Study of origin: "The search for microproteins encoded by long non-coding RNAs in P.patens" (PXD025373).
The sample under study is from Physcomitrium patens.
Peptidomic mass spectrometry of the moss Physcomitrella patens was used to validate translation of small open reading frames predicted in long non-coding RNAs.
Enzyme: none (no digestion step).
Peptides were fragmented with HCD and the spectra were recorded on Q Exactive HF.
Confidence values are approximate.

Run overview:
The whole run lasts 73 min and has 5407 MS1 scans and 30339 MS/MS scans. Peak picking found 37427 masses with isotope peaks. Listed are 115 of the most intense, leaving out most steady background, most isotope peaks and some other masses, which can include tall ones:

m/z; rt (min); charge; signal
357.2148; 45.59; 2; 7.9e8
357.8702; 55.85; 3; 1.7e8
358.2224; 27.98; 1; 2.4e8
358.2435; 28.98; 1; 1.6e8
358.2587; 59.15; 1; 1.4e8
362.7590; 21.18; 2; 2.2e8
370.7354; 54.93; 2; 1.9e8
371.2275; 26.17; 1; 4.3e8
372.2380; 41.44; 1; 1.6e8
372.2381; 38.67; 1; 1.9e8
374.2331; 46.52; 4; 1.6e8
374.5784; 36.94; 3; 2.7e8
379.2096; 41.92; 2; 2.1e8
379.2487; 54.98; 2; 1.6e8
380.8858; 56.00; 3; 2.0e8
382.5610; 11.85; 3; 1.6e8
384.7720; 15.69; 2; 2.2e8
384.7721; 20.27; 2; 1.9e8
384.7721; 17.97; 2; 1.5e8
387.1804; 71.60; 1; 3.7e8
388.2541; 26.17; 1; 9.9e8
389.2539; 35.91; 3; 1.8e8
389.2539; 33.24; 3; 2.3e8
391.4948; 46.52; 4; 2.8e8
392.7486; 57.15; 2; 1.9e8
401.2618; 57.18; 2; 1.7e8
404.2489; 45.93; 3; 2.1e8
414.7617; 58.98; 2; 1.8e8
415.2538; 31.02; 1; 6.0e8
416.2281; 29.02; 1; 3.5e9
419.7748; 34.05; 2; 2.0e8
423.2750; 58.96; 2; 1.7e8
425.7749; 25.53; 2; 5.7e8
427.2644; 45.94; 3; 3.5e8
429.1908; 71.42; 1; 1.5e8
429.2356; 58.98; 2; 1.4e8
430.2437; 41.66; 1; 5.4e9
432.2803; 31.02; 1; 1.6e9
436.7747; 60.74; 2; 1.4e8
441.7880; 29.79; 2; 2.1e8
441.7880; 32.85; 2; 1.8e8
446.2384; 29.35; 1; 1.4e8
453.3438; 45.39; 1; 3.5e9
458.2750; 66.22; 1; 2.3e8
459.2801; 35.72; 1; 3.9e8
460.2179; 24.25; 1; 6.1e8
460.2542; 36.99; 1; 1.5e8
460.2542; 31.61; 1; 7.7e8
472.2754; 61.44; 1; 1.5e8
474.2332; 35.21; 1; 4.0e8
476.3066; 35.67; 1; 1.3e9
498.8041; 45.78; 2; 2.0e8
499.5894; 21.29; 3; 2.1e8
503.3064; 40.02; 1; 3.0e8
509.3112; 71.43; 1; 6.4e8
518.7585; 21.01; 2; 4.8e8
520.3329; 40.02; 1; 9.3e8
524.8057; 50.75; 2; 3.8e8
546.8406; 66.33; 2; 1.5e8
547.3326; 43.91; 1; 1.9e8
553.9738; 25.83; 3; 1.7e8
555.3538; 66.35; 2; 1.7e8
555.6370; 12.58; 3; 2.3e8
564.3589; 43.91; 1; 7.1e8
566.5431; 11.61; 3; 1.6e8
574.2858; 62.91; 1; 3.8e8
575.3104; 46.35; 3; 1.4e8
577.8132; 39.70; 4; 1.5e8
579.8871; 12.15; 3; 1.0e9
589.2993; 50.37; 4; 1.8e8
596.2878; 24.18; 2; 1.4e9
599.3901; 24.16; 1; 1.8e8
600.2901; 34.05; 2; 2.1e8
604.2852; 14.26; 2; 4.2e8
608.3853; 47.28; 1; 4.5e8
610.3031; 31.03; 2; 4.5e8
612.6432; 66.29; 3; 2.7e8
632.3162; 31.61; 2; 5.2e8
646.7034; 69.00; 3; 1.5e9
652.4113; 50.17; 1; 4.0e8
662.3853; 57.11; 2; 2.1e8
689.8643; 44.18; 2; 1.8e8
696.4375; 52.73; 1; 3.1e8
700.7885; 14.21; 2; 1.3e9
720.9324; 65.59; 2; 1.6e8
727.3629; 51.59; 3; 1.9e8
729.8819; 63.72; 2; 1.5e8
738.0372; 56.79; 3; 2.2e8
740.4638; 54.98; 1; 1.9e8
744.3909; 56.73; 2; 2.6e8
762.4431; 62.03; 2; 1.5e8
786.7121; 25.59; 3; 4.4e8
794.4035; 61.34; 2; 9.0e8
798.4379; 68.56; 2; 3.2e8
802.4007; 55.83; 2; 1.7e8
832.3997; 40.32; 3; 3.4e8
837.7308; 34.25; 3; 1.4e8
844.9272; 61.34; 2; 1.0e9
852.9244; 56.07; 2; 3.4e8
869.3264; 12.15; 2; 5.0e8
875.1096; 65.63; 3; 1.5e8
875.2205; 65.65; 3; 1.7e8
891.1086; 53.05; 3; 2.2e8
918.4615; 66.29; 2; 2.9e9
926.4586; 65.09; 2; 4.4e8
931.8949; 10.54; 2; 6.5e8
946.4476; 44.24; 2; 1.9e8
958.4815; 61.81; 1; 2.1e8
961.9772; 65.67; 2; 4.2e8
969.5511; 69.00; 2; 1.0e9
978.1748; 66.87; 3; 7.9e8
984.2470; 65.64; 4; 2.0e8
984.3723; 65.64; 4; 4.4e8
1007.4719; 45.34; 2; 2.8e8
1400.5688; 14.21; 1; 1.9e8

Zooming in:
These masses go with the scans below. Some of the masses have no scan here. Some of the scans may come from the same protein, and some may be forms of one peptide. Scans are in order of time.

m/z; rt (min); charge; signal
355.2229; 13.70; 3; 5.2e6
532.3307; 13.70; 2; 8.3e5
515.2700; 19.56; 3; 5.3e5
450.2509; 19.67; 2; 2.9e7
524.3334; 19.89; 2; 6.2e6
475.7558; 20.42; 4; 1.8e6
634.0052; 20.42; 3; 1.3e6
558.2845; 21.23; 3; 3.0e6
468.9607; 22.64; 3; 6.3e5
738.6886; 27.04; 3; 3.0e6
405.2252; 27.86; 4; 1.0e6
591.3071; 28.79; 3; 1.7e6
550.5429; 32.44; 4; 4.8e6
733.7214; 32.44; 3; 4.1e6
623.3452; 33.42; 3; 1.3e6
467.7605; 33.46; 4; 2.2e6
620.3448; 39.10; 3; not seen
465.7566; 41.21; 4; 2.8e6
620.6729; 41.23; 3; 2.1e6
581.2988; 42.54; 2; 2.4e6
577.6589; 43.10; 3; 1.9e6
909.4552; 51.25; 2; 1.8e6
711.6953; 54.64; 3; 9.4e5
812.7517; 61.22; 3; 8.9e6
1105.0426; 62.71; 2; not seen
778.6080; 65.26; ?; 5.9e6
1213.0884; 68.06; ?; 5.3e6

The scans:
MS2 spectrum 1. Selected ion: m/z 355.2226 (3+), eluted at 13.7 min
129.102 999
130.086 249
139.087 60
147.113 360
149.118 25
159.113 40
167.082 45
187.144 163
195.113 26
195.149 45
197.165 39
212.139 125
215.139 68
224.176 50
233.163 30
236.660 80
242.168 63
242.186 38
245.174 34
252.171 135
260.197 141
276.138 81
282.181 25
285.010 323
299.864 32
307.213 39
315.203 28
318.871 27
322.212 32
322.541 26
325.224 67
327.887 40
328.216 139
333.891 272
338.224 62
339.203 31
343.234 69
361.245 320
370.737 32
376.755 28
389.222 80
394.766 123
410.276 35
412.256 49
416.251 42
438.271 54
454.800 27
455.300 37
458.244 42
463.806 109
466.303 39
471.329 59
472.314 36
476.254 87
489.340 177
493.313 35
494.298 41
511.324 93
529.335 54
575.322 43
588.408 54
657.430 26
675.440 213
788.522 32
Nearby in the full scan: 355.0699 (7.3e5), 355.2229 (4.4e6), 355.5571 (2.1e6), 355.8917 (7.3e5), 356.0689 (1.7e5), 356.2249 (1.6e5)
Proposed sequence: M(+15.99)KISVKTLK, 99%
Protein: Ubiquitin receptor RAD23 (LOC112287222, A0A2K1JY94)
Ion assignments:
y1-H2O	129.102
y1-NH3	130.086
y1	147.113
b3^2	195.113
b2-CH4SO	212.139
y4-NH3^2	236.660
y2-H2O	242.186
y4^2	245.174
y2	260.197
b2	276.138
internal SVK	315.203
b3-CH4SO	325.224
precursor-CH4SO^3	333.891
y6^2	338.224
y3-H2O	343.234
y3	361.245
b3	389.222
y7^2	394.766
b4-CH4SO	412.256
internal SVKT	416.251
b4-H2O	458.244
y4-H2O	471.329
y4-NH3	472.314
b4	476.254
y4	489.340
b5-CH4SO	511.324
b5	575.322
y5	588.408
y6-H2O	657.430
y6	675.440
y7	788.522

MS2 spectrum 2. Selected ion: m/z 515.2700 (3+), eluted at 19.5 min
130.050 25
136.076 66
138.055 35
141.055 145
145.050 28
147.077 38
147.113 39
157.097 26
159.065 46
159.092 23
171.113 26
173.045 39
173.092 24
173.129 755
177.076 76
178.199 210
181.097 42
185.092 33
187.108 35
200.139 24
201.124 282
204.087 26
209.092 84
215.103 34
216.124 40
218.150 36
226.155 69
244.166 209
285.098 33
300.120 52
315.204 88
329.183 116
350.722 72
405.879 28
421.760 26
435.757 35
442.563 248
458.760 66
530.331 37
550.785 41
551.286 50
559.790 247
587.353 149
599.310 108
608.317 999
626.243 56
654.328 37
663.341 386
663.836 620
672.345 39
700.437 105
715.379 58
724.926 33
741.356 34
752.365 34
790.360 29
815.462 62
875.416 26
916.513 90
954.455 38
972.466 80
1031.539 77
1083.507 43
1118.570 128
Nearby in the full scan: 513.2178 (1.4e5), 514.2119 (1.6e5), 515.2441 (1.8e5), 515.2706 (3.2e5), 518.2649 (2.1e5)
Proposed sequence: SIQPSDTDLGSKAPK, 99%
Protein: 33 kDa subunit of oxygen evolving system of photosystem II (LOC112290635, A0A2K1JMQ6)
Ion assignments:
y1	147.113
internal PS-CO	157.097
internal LG	171.113
a2	173.129
internal PS	185.092
internal KA	200.139
b2	201.124
y2-H2O	226.155
y2	244.166
internal PSD	300.120
y3	315.204
b3	329.183
y7^2	350.722
y12^3	405.879
y9^2	458.760
y5	530.331
y11-H2O^2	550.785
y11-H2O^2 M+1	551.286
y11^2	559.790
y6	587.353
y12-H2O^2	599.310
y12^2	608.317
y13-H2O^2	663.341
y13-NH3^2	663.836
y13^2	672.345
y7	700.437
y8	815.462
y9	916.513
y10	1031.539
b11-H2O	1083.507
y11	1118.570

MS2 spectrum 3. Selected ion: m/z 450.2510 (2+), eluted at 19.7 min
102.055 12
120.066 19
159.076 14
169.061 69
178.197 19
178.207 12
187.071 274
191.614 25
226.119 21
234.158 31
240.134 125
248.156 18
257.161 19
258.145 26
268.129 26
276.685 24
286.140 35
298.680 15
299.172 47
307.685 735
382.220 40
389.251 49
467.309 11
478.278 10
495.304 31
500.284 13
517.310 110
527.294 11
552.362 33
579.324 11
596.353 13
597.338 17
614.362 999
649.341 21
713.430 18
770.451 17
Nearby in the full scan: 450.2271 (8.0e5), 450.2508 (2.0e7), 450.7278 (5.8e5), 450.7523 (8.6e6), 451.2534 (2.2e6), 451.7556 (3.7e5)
Proposed sequence: EGVPQRLT, 98%
Protein: 33 kDa subunit of oxygen evolving system of photosystem II (LOC112290635, A0A2K1JMQ6)
Ion assignments:
a1	102.055
y1	120.066
a2	159.076
b2-H2O	169.061
b2	187.071
internal PQ	226.119
a3	258.145
b3-H2O	268.129
b3	286.140
y5-H2O^2	298.680
y5-NH3^2	299.172
y5^2	307.685
internal PQR	382.220
y3	389.251
internal PQRL	495.304
y4-NH3	500.284
y4	517.310
y5-H2O	596.353
y5-NH3	597.338
y5	614.362
b6-H2O	649.341
y6	713.430
y7	770.451

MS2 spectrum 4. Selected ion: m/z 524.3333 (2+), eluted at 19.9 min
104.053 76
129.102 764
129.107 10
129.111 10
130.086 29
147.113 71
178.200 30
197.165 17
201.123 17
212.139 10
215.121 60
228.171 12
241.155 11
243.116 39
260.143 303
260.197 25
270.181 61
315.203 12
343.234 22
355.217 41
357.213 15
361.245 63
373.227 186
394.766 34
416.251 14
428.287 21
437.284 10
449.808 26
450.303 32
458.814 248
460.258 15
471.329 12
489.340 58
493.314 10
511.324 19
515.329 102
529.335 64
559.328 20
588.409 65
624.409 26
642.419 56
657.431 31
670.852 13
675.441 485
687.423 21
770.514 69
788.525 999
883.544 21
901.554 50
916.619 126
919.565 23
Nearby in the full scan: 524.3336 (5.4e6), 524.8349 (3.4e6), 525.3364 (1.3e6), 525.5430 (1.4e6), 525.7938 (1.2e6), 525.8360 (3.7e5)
Compared with scan 1, this peptide measures about 15.99 Da lighter. The peaks in common include that scan's y1, y2, y3, y4, y5, y6, y7 and y7^2. Moved by the same mass: scan 1's b2 to 260.143, b3 to 373.227, b4 to 460.258, b5 to 559.328.
Proposed sequence: MKISVKTLK, 99%
Protein: Ubiquitin receptor RAD23 (LOC112287222, A0A2K1JY94)
Ion assignments:
imm. M	104.053
y1-H2O	129.102
y1-NH3	130.086
y1	147.113
internal IS	201.123
internal VK	228.171
b2-NH3	243.116
b2	260.143
y2	260.197
internal SVK	315.203
y3-H2O	343.234
b3-H2O	355.217
y3	361.245
b3	373.227
y7^2	394.766
internal SVKT	416.251
internal KISV	428.287
y8-H2O^2	449.808
y8-NH3^2	450.303
y8^2	458.814
b4	460.258
y4-H2O	471.329
y4	489.340
precursor-H2O^2	515.329
b5	559.328
y5	588.409
y6-H2O	657.431
y6	675.441
b6	687.423
y7-H2O	770.514
y7	788.525
b8-H2O	883.544
b8	901.554
y8	916.619

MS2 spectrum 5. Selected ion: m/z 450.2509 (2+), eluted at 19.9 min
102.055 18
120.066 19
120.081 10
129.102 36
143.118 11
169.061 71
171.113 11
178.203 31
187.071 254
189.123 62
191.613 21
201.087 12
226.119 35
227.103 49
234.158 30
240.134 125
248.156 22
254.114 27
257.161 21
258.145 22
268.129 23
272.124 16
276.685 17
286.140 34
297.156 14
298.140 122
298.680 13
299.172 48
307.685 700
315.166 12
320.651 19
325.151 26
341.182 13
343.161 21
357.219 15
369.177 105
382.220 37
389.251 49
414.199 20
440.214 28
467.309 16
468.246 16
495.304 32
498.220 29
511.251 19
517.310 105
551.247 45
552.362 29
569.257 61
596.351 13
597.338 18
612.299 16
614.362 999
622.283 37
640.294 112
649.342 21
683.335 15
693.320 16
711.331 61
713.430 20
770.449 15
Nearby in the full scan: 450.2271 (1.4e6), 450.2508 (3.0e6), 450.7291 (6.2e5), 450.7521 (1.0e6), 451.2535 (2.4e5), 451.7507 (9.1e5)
Same precursor as scan 3 and at about the same time. The peaks in common include that scan's b3, y1, y3, y4, y5, y5^2, y6 and y7.
Proposed sequence: EGVPQRLT, 95%
Protein: 33 kDa subunit of oxygen evolving system of photosystem II (LOC112290635, A0A2K1JMQ6)
Ion assignments:
a1	102.055
y1	120.066
b2-H2O	169.061
b2	187.071
internal PQ	226.119
a3	258.145
b3-H2O	268.129
b3	286.140
y5-H2O^2	298.680
y5-NH3^2	299.172
y5^2	307.685
y6^2	357.219
internal PQR	382.220
y3	389.251
internal PQRL	495.304
b5	511.251
y4	517.310
y5-H2O	596.351
y5-NH3	597.338
y5	614.362
b6-H2O	649.342
y6	713.430
y7	770.449

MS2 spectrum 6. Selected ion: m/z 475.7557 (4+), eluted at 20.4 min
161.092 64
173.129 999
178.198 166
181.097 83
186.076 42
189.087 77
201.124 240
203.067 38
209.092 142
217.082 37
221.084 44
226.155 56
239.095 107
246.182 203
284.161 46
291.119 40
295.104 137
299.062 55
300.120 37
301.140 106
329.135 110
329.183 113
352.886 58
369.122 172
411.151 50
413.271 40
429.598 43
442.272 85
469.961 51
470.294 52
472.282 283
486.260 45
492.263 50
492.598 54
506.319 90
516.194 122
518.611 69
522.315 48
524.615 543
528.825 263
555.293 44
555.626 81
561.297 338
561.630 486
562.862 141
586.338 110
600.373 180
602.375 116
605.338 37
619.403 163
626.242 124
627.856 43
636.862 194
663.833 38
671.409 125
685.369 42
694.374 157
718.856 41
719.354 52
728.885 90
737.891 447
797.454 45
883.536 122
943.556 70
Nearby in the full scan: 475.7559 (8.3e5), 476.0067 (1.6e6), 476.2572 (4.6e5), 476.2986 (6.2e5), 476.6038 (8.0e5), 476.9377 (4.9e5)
Against scan 2, the neutral mass is about 356.21 Da heavier. The peaks in common include that scan's b2 and b3. Shifted by that mass, divided by the ion's charge: that scan's y2 to 600.373 (y5 here), y3 to 671.409 (y6 here), y6 to 943.556 (y9 here), y7^2 to 528.825 (y10^2 here), y9^2 to 636.862 (y12^2 here).
Proposed sequence: SIQPSDTDLGSKAPKEVK, 99%
Protein: 33 kDa subunit of oxygen evolving system of photosystem II (LOC112290635, A0A2K1JMQ6)
Ion assignments:
a2	173.129
internal DT-CO	189.087
b2	201.124
internal SD	203.067
internal DT	217.082
internal PK	226.155
y2	246.182
internal PSD	300.120
b3	329.183
y10^3	352.886
y9^2	472.282
y14^3	492.263
y14^3 M+1	492.598
internal PSDTD	516.194
y15^3	524.615
y10^2	528.825
y11^2	586.338
y5	600.373
y12-H2O^2	627.856
y12^2	636.862
y6	671.409
y13-H2O^2	685.369
y13^2	694.374
y14-H2O^2	728.885
y14^2	737.891
y9	943.556

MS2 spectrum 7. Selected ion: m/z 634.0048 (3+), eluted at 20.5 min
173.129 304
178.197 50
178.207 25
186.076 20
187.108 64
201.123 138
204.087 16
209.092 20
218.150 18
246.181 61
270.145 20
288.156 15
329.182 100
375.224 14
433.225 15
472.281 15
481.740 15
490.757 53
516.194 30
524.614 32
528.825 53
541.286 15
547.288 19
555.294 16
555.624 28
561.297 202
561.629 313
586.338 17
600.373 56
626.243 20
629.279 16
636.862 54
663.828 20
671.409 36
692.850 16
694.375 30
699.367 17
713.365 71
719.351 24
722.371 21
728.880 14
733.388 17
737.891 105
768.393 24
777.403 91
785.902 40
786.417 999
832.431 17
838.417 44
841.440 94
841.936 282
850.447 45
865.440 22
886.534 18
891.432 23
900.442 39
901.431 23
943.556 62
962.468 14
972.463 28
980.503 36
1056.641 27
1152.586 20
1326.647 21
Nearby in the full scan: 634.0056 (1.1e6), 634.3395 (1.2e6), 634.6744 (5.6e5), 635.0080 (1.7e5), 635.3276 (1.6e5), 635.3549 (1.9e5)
Same neutral mass as scan 6, in a different charge state and at about the same time. The peaks in common include that scan's y9, y9^2, y10^2, y11^2, y12^2, y13^2, y14^2 and y15^3.
Proposed sequence: SIQPSDTDLGSKAPKEVK, 99%
Protein: 33 kDa subunit of oxygen evolving system of photosystem II (LOC112290635, A0A2K1JMQ6)
Ion assignments:
a2	173.129
b2	201.123
y2	246.181
b3	329.182
y3	375.224
y9^2	472.281
internal PSDTD	516.194
y15^3	524.614
y10^2	528.825
y11^2	586.338
y5	600.373
internal PSDTDL	629.279
y12^2	636.862
y6	671.409
y13^2	694.375
y14-H2O^2	728.880
y14^2	737.891
y15^2	786.417
y16-H2O^2	841.440
y16-NH3^2	841.936
y16^2	850.447
y8	886.534
y9	943.556
y10	1056.641
Probable co-eluting peptide: VTREGYANAPGQRAVNDPKYGTPA (4+), giving y2 187.108, y3 288.156, y7 733.388, b8 891.432, b9 962.468

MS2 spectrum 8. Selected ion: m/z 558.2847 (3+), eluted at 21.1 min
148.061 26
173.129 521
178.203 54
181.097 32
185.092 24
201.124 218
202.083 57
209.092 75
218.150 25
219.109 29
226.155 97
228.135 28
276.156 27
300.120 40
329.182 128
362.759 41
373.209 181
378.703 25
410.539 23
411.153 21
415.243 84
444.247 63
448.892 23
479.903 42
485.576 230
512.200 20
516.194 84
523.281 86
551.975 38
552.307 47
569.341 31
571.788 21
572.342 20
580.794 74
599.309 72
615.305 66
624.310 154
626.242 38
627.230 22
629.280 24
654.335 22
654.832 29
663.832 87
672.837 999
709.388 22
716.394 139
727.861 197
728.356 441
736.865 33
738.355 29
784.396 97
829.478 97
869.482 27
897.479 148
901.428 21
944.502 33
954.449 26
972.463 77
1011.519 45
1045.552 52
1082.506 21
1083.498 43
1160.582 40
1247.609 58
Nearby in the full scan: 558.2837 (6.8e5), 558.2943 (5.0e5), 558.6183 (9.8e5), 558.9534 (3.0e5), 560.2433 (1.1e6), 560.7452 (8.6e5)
Compared with scan 2, this peptide measures about 129.04 Da heavier. Recurring here: that scan's b2 and b3. Moved by the same mass: scan 2's y1 to 276.156 (y2 here), y2 to 373.209 (y3 here), y3 to 444.247 (y4 here), y6 to 716.394 (y7 here), y7 to 829.478 (y8 here).
Proposed sequence: SIQPSDTDLGSKAPKE, 99%
Protein: 33 kDa subunit of oxygen evolving system of photosystem II (LOC112290635, A0A2K1JMQ6)
Ion assignments:
y1	148.061
a2	173.129
internal PS	185.092
b2	201.124
internal PK	226.155
y2	276.156
internal PSD	300.120
b3	329.182
y3	373.209
y8^2	415.243
y4	444.247
y13^3	448.892
internal PSDTD	516.194
y10^2	523.281
y11-H2O^2	571.788
y5	572.342
y11^2	580.794
b12^2	615.305
y12^2	624.310
internal PSDTDL	629.280
y13-H2O^2	663.832
y13^2	672.837
y7	716.394
y14-H2O^2	727.861
y14-NH3^2	728.356
y14^2	736.865
y15-H2O^2	784.396
y8	829.478
y9	944.502
y10	1045.552
b11-H2O	1083.498
y11	1160.582
y12	1247.609

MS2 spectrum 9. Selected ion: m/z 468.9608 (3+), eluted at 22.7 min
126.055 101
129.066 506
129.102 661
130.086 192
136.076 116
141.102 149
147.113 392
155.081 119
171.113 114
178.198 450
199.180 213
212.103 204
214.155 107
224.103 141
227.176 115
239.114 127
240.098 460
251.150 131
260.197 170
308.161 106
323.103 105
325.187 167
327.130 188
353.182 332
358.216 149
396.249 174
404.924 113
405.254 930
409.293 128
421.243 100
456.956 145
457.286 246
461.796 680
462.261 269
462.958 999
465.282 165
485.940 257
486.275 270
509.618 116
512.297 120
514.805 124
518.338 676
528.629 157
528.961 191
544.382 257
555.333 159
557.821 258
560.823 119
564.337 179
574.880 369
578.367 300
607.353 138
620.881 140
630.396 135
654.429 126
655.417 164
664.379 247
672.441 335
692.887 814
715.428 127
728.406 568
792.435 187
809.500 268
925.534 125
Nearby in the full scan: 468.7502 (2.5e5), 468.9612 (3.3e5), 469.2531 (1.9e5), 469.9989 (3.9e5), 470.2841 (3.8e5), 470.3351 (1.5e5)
Proposed sequence: QQLLIHQGKVLK, 99%
Protein: Ubiquitin receptor RAD23 (LOC112287222, A0A2K1JY94)
Ion assignments:
y1-H2O	129.102
y1-NH3	130.086
y1	147.113
internal LL-CO	199.180
internal LL	227.176
b2-H2O	239.114
b2-NH3	240.098
internal IH	251.150
y2	260.197
b3-NH3	353.182
b6-H2O^2	358.216
y7^2	405.254
y8^2	461.796
precursor-H2O^3	462.958
b4-H2O	465.282
b9-H2O^2	514.805
y9^2	518.338
y5	544.382
b10-H2O^2	564.337
y10^2	574.880
b5-H2O	578.367
b11-H2O^2	620.881
y11-NH3^2	630.396
y6-NH3	655.417
y6	672.441
b6-H2O	715.428
y7	809.500

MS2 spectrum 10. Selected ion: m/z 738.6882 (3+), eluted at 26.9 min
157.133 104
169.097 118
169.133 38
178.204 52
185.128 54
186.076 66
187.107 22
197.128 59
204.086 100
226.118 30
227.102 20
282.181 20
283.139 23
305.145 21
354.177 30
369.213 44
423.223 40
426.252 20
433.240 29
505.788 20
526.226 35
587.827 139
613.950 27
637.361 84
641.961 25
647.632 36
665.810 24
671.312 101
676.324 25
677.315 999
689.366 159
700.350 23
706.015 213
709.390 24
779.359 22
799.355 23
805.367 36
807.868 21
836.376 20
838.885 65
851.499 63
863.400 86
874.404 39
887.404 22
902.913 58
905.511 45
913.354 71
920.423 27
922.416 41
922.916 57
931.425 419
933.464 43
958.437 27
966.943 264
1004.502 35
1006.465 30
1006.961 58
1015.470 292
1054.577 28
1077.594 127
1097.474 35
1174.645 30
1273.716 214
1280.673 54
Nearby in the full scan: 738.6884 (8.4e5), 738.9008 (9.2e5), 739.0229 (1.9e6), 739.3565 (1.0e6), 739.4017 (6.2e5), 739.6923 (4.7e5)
Proposed sequence: ALPAGGAGDEEELAKENEKNTA, 99%
Protein: 33 kDa subunit of oxygen evolving system of photosystem II (LOC112290635, A0A2K1JMQ6)
Ion assignments:
a2	157.133
b2	185.128
internal PAG	226.118
b3	282.181
internal PAGG	283.139
y3	305.145
internal PAGGA	354.177
y4	433.240
y6	676.324
y20^3	677.315
y7	805.367
y15^2	838.885
y16^2	874.404
y17^2	902.913
y18-H2O^2	922.416
y18-NH3^2	922.916
y18^2	931.425
y8	933.464
y19-NH3^2	958.437
y19^2	966.943
y9	1004.502
y20-H2O^2	1006.465
y20-NH3^2	1006.961
y20^2	1015.470
b12	1097.474

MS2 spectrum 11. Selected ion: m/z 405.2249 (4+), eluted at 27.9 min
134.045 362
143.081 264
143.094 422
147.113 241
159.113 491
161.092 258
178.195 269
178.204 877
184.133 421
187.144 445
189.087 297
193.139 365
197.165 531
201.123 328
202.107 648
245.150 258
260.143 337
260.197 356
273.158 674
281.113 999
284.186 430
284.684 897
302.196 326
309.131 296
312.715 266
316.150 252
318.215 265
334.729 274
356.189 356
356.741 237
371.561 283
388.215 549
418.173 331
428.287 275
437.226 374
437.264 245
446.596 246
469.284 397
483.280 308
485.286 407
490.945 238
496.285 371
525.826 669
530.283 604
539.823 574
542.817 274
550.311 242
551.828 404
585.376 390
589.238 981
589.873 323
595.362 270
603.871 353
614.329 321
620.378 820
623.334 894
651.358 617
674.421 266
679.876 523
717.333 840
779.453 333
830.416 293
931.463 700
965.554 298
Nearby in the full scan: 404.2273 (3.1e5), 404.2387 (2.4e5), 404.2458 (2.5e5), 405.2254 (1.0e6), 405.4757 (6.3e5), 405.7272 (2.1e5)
Against scan 4, this peptide measures about 570.22 Da heavier. Recurring here: scan 4's b2. Shifted by that mass, divided by the ion's charge: scan 4's y1 to 717.333 (y6 here), y2 to 830.416 (y7 here), y3 to 931.463 (y8 here), y7^2 to 679.876 (y12^2 here).
Proposed sequence: MKISVKTLKGNHFD, 99%
Protein: Ubiquitin receptor RAD23 (LOC112287222, A0A2K1JY94)
Ion assignments:
y1	134.045
b2	260.143
y2	281.113
internal GNH	309.131
y3	418.173
internal KISV	428.287
internal KGNH	437.226
b12^3	446.596
y13^3	496.285
y9^2	530.283
y5	589.238
y11-H2O^2	614.329
y11^2	623.334
y12^2	679.876
y6	717.333
y7	830.416
y8	931.463

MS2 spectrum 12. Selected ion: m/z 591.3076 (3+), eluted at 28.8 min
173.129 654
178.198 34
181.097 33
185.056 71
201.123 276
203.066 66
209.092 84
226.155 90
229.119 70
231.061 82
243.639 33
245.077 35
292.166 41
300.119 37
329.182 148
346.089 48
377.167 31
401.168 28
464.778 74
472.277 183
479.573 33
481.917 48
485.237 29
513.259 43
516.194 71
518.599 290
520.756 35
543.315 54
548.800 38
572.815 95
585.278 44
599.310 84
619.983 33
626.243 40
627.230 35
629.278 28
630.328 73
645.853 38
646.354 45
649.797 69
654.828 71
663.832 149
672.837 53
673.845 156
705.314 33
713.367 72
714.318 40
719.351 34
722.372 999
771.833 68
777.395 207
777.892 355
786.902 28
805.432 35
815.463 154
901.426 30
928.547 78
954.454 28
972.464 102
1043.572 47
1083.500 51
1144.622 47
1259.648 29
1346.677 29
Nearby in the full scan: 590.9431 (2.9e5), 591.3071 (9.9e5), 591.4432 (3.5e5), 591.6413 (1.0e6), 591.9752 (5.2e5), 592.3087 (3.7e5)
Against scan 8, the neutral mass is about 99.07 Da heavier. The peaks in common include that scan's b2 and b3. Moved by the same mass, divided by the ion's charge: scan 8's y3 to 472.277 (y4 here), y4 to 543.315 (y5 here), y7 to 815.463 (y8 here), y8 to 928.547 (y9 here), y8^2 to 464.778 (y9^2 here).
Proposed sequence: SIQPSDTDLGSKAPKEV, 99%
Protein: 33 kDa subunit of oxygen evolving system of photosystem II (LOC112290635, A0A2K1JMQ6)
Ion assignments:
a2	173.129
internal SD-H2O	185.056
b2	201.123
internal SD	203.066
internal PK	226.155
y2-H2O	229.119
internal PSD	300.119
b3	329.182
internal PSDT	401.168
y9^2	464.778
y4	472.277
y14^3	481.917
internal PSDTD	516.194
y5	543.315
y11^2	572.815
internal PSDTDL	629.278
y12^2	630.328
y13^2	673.845
y14-H2O^2	713.367
y14^2	722.372
y15-H2O^2	777.395
y15-NH3^2	777.892
y8	815.463
y9	928.547
y10	1043.572
b11-H2O	1083.500
y11	1144.622
y12	1259.648
y13	1346.677

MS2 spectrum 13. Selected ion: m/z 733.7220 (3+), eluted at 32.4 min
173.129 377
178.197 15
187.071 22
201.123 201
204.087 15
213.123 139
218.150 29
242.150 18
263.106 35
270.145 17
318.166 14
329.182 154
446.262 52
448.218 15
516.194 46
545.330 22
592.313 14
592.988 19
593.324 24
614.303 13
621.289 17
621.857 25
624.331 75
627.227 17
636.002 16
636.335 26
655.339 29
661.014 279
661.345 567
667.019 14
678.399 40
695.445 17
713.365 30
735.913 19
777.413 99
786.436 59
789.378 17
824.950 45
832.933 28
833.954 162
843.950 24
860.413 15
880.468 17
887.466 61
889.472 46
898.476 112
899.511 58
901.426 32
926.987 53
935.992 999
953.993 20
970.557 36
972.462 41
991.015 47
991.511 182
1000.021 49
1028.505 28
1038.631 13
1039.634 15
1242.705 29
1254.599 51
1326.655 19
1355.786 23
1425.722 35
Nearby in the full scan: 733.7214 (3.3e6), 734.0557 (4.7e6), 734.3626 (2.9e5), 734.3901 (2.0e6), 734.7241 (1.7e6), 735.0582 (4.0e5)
Against scan 6, the neutral mass is about 299.15 Da heavier. Recurring here: that scan's b2 and b3. Moved by the same mass, divided by the ion's charge: that scan's y2 to 545.330 (y5 here), y6 to 970.557 (y9 here), y9 to 1242.705 (y12 here), y9^2 to 621.857 (y12^2 here), y10^2 to 678.399 (y13^2 here).
Proposed sequence: SIQPSDTDLGSKAPKEVKIEG, 99%
Protein: 33 kDa subunit of oxygen evolving system of photosystem II (LOC112290635, A0A2K1JMQ6)
Ion assignments:
a2	173.129
y2-H2O	187.071
b2	201.123
internal IQ	242.150
y3	318.166
b3	329.182
y4	446.262
internal PSDTD	516.194
y5	545.330
y12^2	621.857
y18^3	624.331
y19^3	667.019
y13^2	678.399
internal PKEVKI	695.445
y14^2	735.913
y15^2	786.436
y16^2	843.950
y17^2	887.466
y18-H2O^2	926.987
y18^2	935.992
y9	970.557
y19-H2O^2	991.015
y19-NH3^2	991.511
y19^2	1000.021
y12	1242.705
y13	1355.786

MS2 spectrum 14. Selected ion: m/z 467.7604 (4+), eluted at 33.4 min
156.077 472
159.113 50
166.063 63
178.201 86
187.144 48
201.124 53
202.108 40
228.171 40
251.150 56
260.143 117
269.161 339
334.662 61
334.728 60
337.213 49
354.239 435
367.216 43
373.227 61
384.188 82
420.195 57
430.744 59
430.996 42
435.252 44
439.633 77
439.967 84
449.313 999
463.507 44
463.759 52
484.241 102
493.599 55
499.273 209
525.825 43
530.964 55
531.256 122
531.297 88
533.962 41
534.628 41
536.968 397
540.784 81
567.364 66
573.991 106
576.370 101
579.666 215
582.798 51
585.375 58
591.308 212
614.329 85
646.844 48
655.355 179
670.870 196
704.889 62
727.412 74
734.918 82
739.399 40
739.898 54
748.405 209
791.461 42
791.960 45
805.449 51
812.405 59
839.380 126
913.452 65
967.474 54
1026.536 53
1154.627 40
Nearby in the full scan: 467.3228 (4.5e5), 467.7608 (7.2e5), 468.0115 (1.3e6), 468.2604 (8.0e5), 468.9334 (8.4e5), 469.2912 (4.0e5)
Relative to scan 11, the neutral mass is about 250.14 Da heavier. The peaks in common include that scan's b2. Moved by the same mass, divided by the ion's charge: that scan's y1 to 384.188 (y3 here), y2 to 531.256 (y4 here), y5 to 839.380 (y7 here), y6 to 967.474 (y8 here), y9^2 to 655.355 (y11^2 here).
Proposed sequence: MKISVKTLKGNHFDLH, 99%
Protein: a variant or close relative of Ubiquitin receptor RAD23 (LOC112287222, A0A2K1JY94)
Ion assignments:
y1	156.077
internal IS	201.124
internal VK	228.171
y2-H2O	251.150
b2	260.143
y2	269.161
y5^2	334.662
b3	373.227
y3	384.188
y7^2	420.195
precursor-NH3^4	463.507
precursor-NH3^4 M+1	463.759
y8^2	484.241
y13^3	499.273
y4	531.256
b14^3	533.962
y14^3	536.968
y9^2	540.784
y15^3	579.666
y10-NH3^2	582.798
y10^2	591.308
y11-NH3^2	646.844
y11^2	655.355
y12^2	704.889
y13-H2O^2	739.399
y13-NH3^2	739.898
y13^2	748.405
y7	839.380
y8	967.474

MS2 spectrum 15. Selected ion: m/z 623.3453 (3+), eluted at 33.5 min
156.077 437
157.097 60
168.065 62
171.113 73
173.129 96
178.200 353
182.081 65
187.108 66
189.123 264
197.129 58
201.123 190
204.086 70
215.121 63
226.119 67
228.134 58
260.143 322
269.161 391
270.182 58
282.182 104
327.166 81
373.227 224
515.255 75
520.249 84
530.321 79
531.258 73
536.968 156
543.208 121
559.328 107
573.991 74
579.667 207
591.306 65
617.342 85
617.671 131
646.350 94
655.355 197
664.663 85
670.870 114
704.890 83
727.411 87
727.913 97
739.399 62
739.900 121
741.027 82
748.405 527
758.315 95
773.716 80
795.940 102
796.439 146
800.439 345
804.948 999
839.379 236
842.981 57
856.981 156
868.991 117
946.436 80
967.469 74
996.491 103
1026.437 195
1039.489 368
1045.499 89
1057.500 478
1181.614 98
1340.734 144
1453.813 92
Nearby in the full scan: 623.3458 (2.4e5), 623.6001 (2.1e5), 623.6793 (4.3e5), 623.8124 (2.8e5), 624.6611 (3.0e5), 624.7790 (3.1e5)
The same neutral mass as scan 14, in a different charge state and at about the same time. Recurring here: scan 14's y7, y8, y10^2, y11^2, y12^2, y13^2, y14^3 and y15^3.
Proposed sequence: MKISVKTLKGNHFDLH, 99%
Protein: a variant or close relative of Ubiquitin receptor RAD23 (LOC112287222, A0A2K1JY94)
Ion assignments:
y1	156.077
internal IS-CO	173.129
internal SV	187.108
internal IS	201.123
b2	260.143
y2	269.161
b3	373.227
y4	531.258
y14^3	536.968
b5	559.328
y15^3	579.667
y10^2	591.306
precursor-H2O^3	617.342
precursor-NH3^3	617.671
y11-H2O^2	646.350
y11^2	655.355
y12^2	704.890
y13-H2O^2	739.399
y13^2	748.405
y14-H2O^2	795.940
y14-NH3^2	796.439
b14^2	800.439
y14^2	804.948
y7	839.379
b15^2	856.981
y15^2	868.991
y8	967.469
y10	1181.614

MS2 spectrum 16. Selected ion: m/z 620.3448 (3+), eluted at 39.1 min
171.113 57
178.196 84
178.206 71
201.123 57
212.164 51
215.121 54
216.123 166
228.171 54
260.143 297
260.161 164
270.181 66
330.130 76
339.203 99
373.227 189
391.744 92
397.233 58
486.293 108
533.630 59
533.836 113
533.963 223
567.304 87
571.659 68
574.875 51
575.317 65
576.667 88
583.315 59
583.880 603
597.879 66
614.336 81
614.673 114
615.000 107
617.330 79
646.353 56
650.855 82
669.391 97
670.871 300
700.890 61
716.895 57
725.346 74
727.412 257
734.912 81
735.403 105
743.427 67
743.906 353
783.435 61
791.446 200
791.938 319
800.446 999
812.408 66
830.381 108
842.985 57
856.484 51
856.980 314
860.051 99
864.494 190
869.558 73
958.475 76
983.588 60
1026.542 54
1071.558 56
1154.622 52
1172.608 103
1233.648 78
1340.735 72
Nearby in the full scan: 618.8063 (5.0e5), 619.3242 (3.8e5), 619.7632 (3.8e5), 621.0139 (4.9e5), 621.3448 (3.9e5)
Against scan 11, this peptide measures about 241.14 Da heavier. Recurring here: that scan's b2. Shifted by that mass, divided by the ion's charge: scan 11's y5 to 830.381 (y7 here), y6 to 958.475 (y8 here), y7 to 1071.558 (y9 here), y8 to 1172.608 (y10 here), y9^2 to 650.855 (y11^2 here).
Proposed sequence: MKISVKTLKGNHFDLQ, 99%
Protein: a variant or close relative of Ubiquitin receptor RAD23 (LOC112287222, A0A2K1JY94)
Ion assignments:
internal IS	201.123
internal VK	228.171
b2	260.143
y2	260.161
b3	373.227
y15^3	576.667
precursor-NH3^3	614.673
y11^2	650.855
b12^2	669.391
y13^2	743.906
b14^2	800.446
y7	830.381
b15^2	856.980
y15^2	864.494
y8	958.475
y9	1071.558
y10	1172.608

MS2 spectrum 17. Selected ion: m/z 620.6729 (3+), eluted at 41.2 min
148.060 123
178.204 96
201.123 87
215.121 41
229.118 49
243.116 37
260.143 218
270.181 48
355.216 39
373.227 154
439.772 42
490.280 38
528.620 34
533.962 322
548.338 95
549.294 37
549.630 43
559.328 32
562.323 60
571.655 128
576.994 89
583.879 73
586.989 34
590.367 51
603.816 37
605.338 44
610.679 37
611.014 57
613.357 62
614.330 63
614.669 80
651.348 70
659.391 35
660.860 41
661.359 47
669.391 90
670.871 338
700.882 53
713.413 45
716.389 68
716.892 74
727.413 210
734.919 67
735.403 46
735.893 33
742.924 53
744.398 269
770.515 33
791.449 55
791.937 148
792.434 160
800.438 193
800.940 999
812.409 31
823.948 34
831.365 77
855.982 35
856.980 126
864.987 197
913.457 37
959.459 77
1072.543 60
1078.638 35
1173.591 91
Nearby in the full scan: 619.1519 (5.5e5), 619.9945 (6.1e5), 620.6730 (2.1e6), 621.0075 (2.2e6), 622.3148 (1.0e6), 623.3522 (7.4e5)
Against scan 11, this peptide measures about 242.13 Da heavier. The peaks in common include scan 11's b2. Moved by the same mass, divided by the ion's charge: scan 11's y5 to 831.365 (y7 here), y6 to 959.459 (y8 here), y7 to 1072.543 (y9 here), y8 to 1173.591 (y10 here), y9^2 to 651.348 (y11^2 here).
Proposed sequence: MKISVKTLKGNHFDLE, 99%
Protein: Ubiquitin receptor RAD23 (LOC112287222, A0A2K1JY94)
Ion assignments:
y1	148.060
internal IS	201.123
internal DL	229.118
b2-NH3	243.116
b2	260.143
b3-H2O	355.216
b3	373.227
b5	559.328
y15^3	576.994
precursor-H2O^3	614.669
y11^2	651.348
b12^2	669.391
y12^2	700.882
b13^2	742.924
y13^2	744.398
y14-NH3^2	792.434
b14^2	800.438
y14^2	800.940
y7	831.365
y15-H2O^2	855.982
b15^2	856.980
y15^2	864.987
y8	959.459
y9	1072.543
y10	1173.591

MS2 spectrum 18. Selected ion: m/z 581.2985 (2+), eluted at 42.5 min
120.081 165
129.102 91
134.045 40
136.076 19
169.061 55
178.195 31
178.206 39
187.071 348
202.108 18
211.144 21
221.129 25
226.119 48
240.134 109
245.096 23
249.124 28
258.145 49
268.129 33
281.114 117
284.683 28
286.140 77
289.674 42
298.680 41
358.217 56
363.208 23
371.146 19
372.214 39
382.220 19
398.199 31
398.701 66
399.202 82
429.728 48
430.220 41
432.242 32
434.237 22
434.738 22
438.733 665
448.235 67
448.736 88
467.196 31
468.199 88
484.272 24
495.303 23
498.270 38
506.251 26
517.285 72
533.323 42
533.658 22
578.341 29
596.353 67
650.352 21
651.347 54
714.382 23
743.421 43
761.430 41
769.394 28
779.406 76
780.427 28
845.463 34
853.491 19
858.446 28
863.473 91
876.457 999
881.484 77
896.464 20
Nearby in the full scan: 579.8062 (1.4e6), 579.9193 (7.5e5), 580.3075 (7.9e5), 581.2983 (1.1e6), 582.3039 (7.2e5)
Compared with scan 3, this peptide measures about 262.10 Da heavier. Recurring here: that scan's b2 and b3. Moved by the same mass, divided by the ion's charge: scan 3's y3 to 651.347 (y5 here), y4 to 779.406 (y6 here), y5 to 876.457 (y7 here), y5^2 to 438.733 (y7^2 here).
Proposed sequence: EGVPQRLTFD, 98%
Protein: 33 kDa subunit of oxygen evolving system of photosystem II (LOC112290635, A0A2K1JMQ6)
Ion assignments:
imm. F	120.081
y1	134.045
b2-H2O	169.061
b2	187.071
internal TF-CO	221.129
internal PQ	226.119
internal TF	249.124
a3	258.145
b3-H2O	268.129
y2	281.114
b3	286.140
internal PQR	382.220
y7-H2O^2	429.728
y7-NH3^2	430.220
b8-H2O^2	432.242
y7^2	438.733
internal PQRL	495.303
internal PQRLT	596.353
y5	651.347
internal PQRLTF	743.421
y6	779.406
a8	853.491
y7-H2O	858.446
b8-H2O	863.473
y7	876.457
b8	881.484

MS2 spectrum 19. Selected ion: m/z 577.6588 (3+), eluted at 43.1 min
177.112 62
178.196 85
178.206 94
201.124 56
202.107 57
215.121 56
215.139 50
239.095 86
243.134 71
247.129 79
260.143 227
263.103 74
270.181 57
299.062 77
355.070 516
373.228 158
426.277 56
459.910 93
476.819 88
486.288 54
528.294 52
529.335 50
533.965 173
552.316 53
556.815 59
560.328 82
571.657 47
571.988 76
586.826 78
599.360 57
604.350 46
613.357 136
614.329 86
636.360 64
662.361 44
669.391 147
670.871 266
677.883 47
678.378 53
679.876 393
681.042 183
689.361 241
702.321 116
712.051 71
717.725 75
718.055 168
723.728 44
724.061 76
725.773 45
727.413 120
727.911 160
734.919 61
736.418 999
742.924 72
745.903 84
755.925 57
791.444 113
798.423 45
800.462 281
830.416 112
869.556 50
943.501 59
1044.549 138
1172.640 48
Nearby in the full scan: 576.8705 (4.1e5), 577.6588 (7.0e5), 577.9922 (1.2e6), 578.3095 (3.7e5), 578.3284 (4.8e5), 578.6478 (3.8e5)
Relative to scan 11, the neutral mass is about 113.08 Da heavier. The peaks in common include scan 11's b2. Moved by the same mass: scan 11's y1 to 247.129 (y2 here), y5 to 702.321 (y6 here), y6 to 830.416 (y7 here), y7 to 943.501 (y8 here), y8 to 1044.549 (y9 here).
Proposed sequence: MKISVKTLKGNHFDL, 99%
Protein: Ubiquitin receptor RAD23 (LOC112287222, A0A2K1JY94)
Ion assignments:
internal IS	201.124
internal TL	215.139
y2	247.129
b2	260.143
internal FD	263.103
b3	373.228
precursor-H2O^3	571.657
precursor-NH3^3	571.988
y10^2	586.826
y11^2	636.360
b12^2	669.391
y12-H2O^2	670.871
y12^2	679.876
y6	702.321
y13-H2O^2	727.413
y13-NH3^2	727.911
y13^2	736.418
b13^2	742.924
y14^2	800.462
y7	830.416
y8	943.501
y9	1044.549
y10	1172.640

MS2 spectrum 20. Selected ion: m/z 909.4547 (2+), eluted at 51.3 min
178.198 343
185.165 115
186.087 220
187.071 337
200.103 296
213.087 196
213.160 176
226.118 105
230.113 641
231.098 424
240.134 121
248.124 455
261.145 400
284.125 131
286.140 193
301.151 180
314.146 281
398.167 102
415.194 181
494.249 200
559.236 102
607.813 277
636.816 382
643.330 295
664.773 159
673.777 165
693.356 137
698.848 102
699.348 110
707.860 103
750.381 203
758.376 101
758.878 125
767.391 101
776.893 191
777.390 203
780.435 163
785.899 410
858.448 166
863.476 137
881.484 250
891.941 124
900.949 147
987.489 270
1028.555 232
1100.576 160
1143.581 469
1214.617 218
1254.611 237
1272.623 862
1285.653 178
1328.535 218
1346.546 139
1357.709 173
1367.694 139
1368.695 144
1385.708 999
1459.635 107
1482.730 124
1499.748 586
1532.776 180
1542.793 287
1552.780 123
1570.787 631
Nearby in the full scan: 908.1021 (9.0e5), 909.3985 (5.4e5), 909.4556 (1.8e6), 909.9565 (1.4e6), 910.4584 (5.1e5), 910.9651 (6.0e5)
Relative to scan 18, this peptide measures about 656.31 Da heavier. Shared peaks include that scan's b2, b3 and b8. Moved by the same mass: that scan's y7 to 1532.776 (y13 here).
Proposed sequence: EGVPQRLTFDEINAQT, 99%
Protein: 33 kDa subunit of oxygen evolving system of photosystem II (LOC112290635, A0A2K1JMQ6)
Ion assignments:
internal NA	186.087
b2	187.071
internal AQ	200.103
internal PQ	226.118
y2-H2O	230.113
y2-NH3	231.098
y2	248.124
b3	286.140
y3-H2O	301.151
internal NAQ	314.146
y4-H2O	415.194
b11^2	636.816
b12^2	693.356
b13^2	750.381
y13-NH3^2	758.376
y13-NH3^2 M+1	758.878
b14-H2O^2	776.893
b14-NH3^2	777.390
b7	780.435
b14^2	785.899
b8-H2O	863.476
b8	881.484
precursor-NH3^2	900.949
b9	1028.555
b10	1143.581
b11-H2O	1254.611
b11	1272.623
a12	1357.709
b12-H2O	1367.694
b12-H2O M+1	1368.695
b12	1385.708
b13-NH3	1482.730
b13	1499.748
y13	1532.776
a14	1542.793
b14-H2O	1552.780
b14	1570.787

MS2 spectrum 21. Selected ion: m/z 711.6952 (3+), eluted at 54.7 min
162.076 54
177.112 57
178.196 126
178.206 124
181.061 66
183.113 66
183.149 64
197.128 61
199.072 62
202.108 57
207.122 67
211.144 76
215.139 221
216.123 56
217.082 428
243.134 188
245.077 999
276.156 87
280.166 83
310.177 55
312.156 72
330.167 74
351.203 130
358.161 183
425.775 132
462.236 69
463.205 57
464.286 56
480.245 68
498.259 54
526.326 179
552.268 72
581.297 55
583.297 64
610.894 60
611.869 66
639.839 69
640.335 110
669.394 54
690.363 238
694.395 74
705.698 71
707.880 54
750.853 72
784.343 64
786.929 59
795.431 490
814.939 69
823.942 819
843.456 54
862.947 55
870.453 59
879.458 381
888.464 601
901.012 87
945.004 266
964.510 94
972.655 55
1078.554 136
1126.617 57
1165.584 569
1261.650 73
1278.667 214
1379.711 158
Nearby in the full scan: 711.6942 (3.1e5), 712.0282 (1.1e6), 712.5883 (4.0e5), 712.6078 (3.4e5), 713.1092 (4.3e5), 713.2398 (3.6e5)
Proposed sequence: DEIEGPLTISNGNLKFEEK, 99%
Protein: 33 kDa subunit of oxygen evolving system of photosystem II (LOC112290635, A0A2K1JMQ6)
Ion assignments:
internal PL-CO	183.149
internal LT-H2O	197.128
internal PL	211.144
internal LT	215.139
a2	217.082
internal EI	243.134
b2	245.077
y2	276.156
a3	330.167
b3	358.161
y4	552.268
y10^2	583.297
y11^2	639.839
y12^2	690.363
precursor-H2O^3	705.698
y14^2	795.431
y15-H2O^2	814.939
y15^2	823.942
y16-H2O^2	879.458
y16^2	888.464
y17^2	945.004
y8	964.510
y9	1078.554
y10	1165.584
y11-NH3	1261.650
y11	1278.667
y12	1379.711

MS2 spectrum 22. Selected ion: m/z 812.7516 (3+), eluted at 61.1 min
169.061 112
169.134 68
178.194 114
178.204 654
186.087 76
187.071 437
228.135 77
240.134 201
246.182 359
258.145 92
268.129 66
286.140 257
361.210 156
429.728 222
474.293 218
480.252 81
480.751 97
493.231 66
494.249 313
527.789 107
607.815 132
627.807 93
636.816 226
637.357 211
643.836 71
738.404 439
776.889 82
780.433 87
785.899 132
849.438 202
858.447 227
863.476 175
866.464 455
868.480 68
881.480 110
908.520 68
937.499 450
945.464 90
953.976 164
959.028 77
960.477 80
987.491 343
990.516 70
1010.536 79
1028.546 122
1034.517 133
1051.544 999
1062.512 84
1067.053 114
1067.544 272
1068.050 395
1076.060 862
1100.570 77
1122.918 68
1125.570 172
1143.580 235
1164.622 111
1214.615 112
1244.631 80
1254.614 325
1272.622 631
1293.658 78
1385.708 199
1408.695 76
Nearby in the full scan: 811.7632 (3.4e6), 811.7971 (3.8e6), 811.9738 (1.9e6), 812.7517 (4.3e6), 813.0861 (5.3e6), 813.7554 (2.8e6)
Compared with scan 20, the neutral mass is about 618.34 Da heavier. Shared peaks include that scan's b7, b8, b9, b10, b11, b11^2, b12 and b14^2. Shifted by that mass: scan 20's y2 to 866.464 (y7 here).
Proposed sequence: EGVPQRLTFDEINAQTYLDVK, 99%
Protein: 33 kDa subunit of oxygen evolving system of photosystem II (LOC112290635, A0A2K1JMQ6)
Ion assignments:
b2-H2O	169.061
internal NA	186.087
b2	187.071
internal IN	228.135
y2	246.182
a3	258.145
b3-H2O	268.129
b3	286.140
y3	361.210
y4	474.293
internal TYLD	493.231
b11-H2O^2	627.807
b11^2	636.816
y5	637.357
y6	738.404
b14-H2O^2	776.889
b7	780.433
b14^2	785.899
y7-NH3	849.438
b8-H2O	863.476
y7	866.464
b8	881.480
y8	937.499
b9-H2O	1010.536
b9	1028.546
y9-NH3	1034.517
y9	1051.544
y18-H2O^2	1067.053
y18-NH3^2	1067.544
y18-NH3^2 M+1	1068.050
y18^2	1076.060
b10	1143.580
y10	1164.622
a11	1244.631
b11-H2O	1254.614
b11	1272.622
b12	1385.708
y12	1408.695

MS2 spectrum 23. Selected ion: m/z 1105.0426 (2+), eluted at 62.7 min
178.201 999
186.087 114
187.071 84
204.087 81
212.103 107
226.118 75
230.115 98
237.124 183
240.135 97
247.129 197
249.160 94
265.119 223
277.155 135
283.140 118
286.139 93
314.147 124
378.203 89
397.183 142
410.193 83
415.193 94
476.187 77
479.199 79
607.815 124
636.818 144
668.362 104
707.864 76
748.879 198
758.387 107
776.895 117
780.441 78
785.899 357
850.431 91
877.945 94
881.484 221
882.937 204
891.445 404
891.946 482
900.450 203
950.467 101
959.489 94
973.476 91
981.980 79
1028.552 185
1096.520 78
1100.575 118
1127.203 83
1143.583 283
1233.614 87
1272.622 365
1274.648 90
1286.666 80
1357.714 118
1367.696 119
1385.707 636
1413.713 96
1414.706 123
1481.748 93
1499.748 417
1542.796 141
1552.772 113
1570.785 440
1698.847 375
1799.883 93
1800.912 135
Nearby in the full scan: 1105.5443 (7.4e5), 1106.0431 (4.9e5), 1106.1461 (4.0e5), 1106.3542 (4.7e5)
Against scan 22, this peptide measures about 227.16 Da lighter. Shared peaks include that scan's b7, b8, b9, b10, b11, b11^2, b12 and b14^2. Shifted by that mass: that scan's y4 to 247.129 (y2 here), y5 to 410.193 (y3 here).
Proposed sequence: EGVPQRLTFDEINAQTYLD, 98%
Protein: 33 kDa subunit of oxygen evolving system of photosystem II (LOC112290635, A0A2K1JMQ6)
Ion assignments:
internal NA	186.087
b2	187.071
internal QT-H2O	212.103
internal PQ	226.118
internal QT	230.115
internal TY-CO	237.124
y2	247.129
internal YL-CO	249.160
internal TY	265.119
internal YL	277.155
b3	286.139
internal NAQ	314.147
internal TYL	378.203
y3	410.193
internal NAQT	415.193
b11^2	636.818
b14-H2O^2	776.895
b7	780.441
b14^2	785.899
b8	881.484
b16-H2O^2	891.445
b16-H2O^2 M+1	891.946
b16^2	900.450
b17-NH3^2	973.476
b17^2	981.980
b9	1028.552
precursor-NH3^2	1096.520
b10	1143.583
b11	1272.622
a12	1357.714
b12-H2O	1367.696
b12	1385.707
b13-H2O	1481.748
b13	1499.748
a14	1542.796
b14-H2O	1552.772
b14	1570.785
b15	1698.847
b16	1799.883

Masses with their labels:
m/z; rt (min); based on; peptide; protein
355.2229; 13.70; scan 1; M(+15.99)KISVKTLK; Ubiquitin receptor RAD23 (A0A2K1JY94)
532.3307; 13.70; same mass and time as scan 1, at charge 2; M(+15.99)KISVKTLK; Ubiquitin receptor RAD23 (A0A2K1JY94)
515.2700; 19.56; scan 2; SIQPSDTDLGSKAPK; 33 kDa subunit of oxygen evolving system of photosystem II (A0A2K1JMQ6)
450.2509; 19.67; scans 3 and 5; EGVPQRLT; 33 kDa subunit of oxygen evolving system of photosystem II (A0A2K1JMQ6)
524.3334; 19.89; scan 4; MKISVKTLK; Ubiquitin receptor RAD23 (A0A2K1JY94)
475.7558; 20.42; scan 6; SIQPSDTDLGSKAPKEVK; 33 kDa subunit of oxygen evolving system of photosystem II (A0A2K1JMQ6)
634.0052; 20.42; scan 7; SIQPSDTDLGSKAPKEVK; 33 kDa subunit of oxygen evolving system of photosystem II (A0A2K1JMQ6)
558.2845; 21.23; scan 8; SIQPSDTDLGSKAPKE; 33 kDa subunit of oxygen evolving system of photosystem II (A0A2K1JMQ6)
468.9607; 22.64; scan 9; QQLLIHQGKVLK; Ubiquitin receptor RAD23 (A0A2K1JY94)
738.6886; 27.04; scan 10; ALPAGGAGDEEELAKENEKNTA; 33 kDa subunit of oxygen evolving system of photosystem II (A0A2K1JMQ6)
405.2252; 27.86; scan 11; MKISVKTLKGNHFD; Ubiquitin receptor RAD23 (A0A2K1JY94)
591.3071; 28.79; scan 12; SIQPSDTDLGSKAPKEV; 33 kDa subunit of oxygen evolving system of photosystem II (A0A2K1JMQ6)
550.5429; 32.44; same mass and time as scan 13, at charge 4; SIQPSDTDLGSKAPKEVKIEG; 33 kDa subunit of oxygen evolving system of photosystem II (A0A2K1JMQ6)
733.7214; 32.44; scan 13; SIQPSDTDLGSKAPKEVKIEG; 33 kDa subunit of oxygen evolving system of photosystem II (A0A2K1JMQ6)
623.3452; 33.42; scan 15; MKISVKTLKGNHFDLH; a variant or close relative of Ubiquitin receptor RAD23 (A0A2K1JY94)
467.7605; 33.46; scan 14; MKISVKTLKGNHFDLH; a variant or close relative of Ubiquitin receptor RAD23 (A0A2K1JY94)
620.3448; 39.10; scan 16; MKISVKTLKGNHFDLQ; a variant or close relative of Ubiquitin receptor RAD23 (A0A2K1JY94)
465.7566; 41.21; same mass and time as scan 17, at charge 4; MKISVKTLKGNHFDLE; Ubiquitin receptor RAD23 (A0A2K1JY94)
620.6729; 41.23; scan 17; MKISVKTLKGNHFDLE; Ubiquitin receptor RAD23 (A0A2K1JY94)
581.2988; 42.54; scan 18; EGVPQRLTFD; 33 kDa subunit of oxygen evolving system of photosystem II (A0A2K1JMQ6)
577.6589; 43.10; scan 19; MKISVKTLKGNHFDL; Ubiquitin receptor RAD23 (A0A2K1JY94)
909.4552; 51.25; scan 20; EGVPQRLTFDEINAQT; 33 kDa subunit of oxygen evolving system of photosystem II (A0A2K1JMQ6)
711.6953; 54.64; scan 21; DEIEGPLTISNGNLKFEEK; 33 kDa subunit of oxygen evolving system of photosystem II (A0A2K1JMQ6)
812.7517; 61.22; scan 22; EGVPQRLTFDEINAQTYLDVK; 33 kDa subunit of oxygen evolving system of photosystem II (A0A2K1JMQ6)
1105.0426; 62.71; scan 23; EGVPQRLTFDEINAQTYLD; 33 kDa subunit of oxygen evolving system of photosystem II (A0A2K1JMQ6)
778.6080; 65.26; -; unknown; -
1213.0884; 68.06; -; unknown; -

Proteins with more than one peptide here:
- Scans 1, 4, 9, 11, 14, 15, 16, 17 and 19: 7 peptides of Ubiquitin receptor RAD23 (LOC112287222, A0A2K1JY94) or of its close relatives.
- Scans 2, 3, 5, 6, 7, 8, 10, 12, 13, 18, 20, 21, 22 and 23: 12 peptides of 33 kDa subunit of oxygen evolving system of photosystem II (LOC112290635, A0A2K1JMQ6). These scans cover residues 81-101, 167-185, 252-273 and 299-319 of its 326 residues.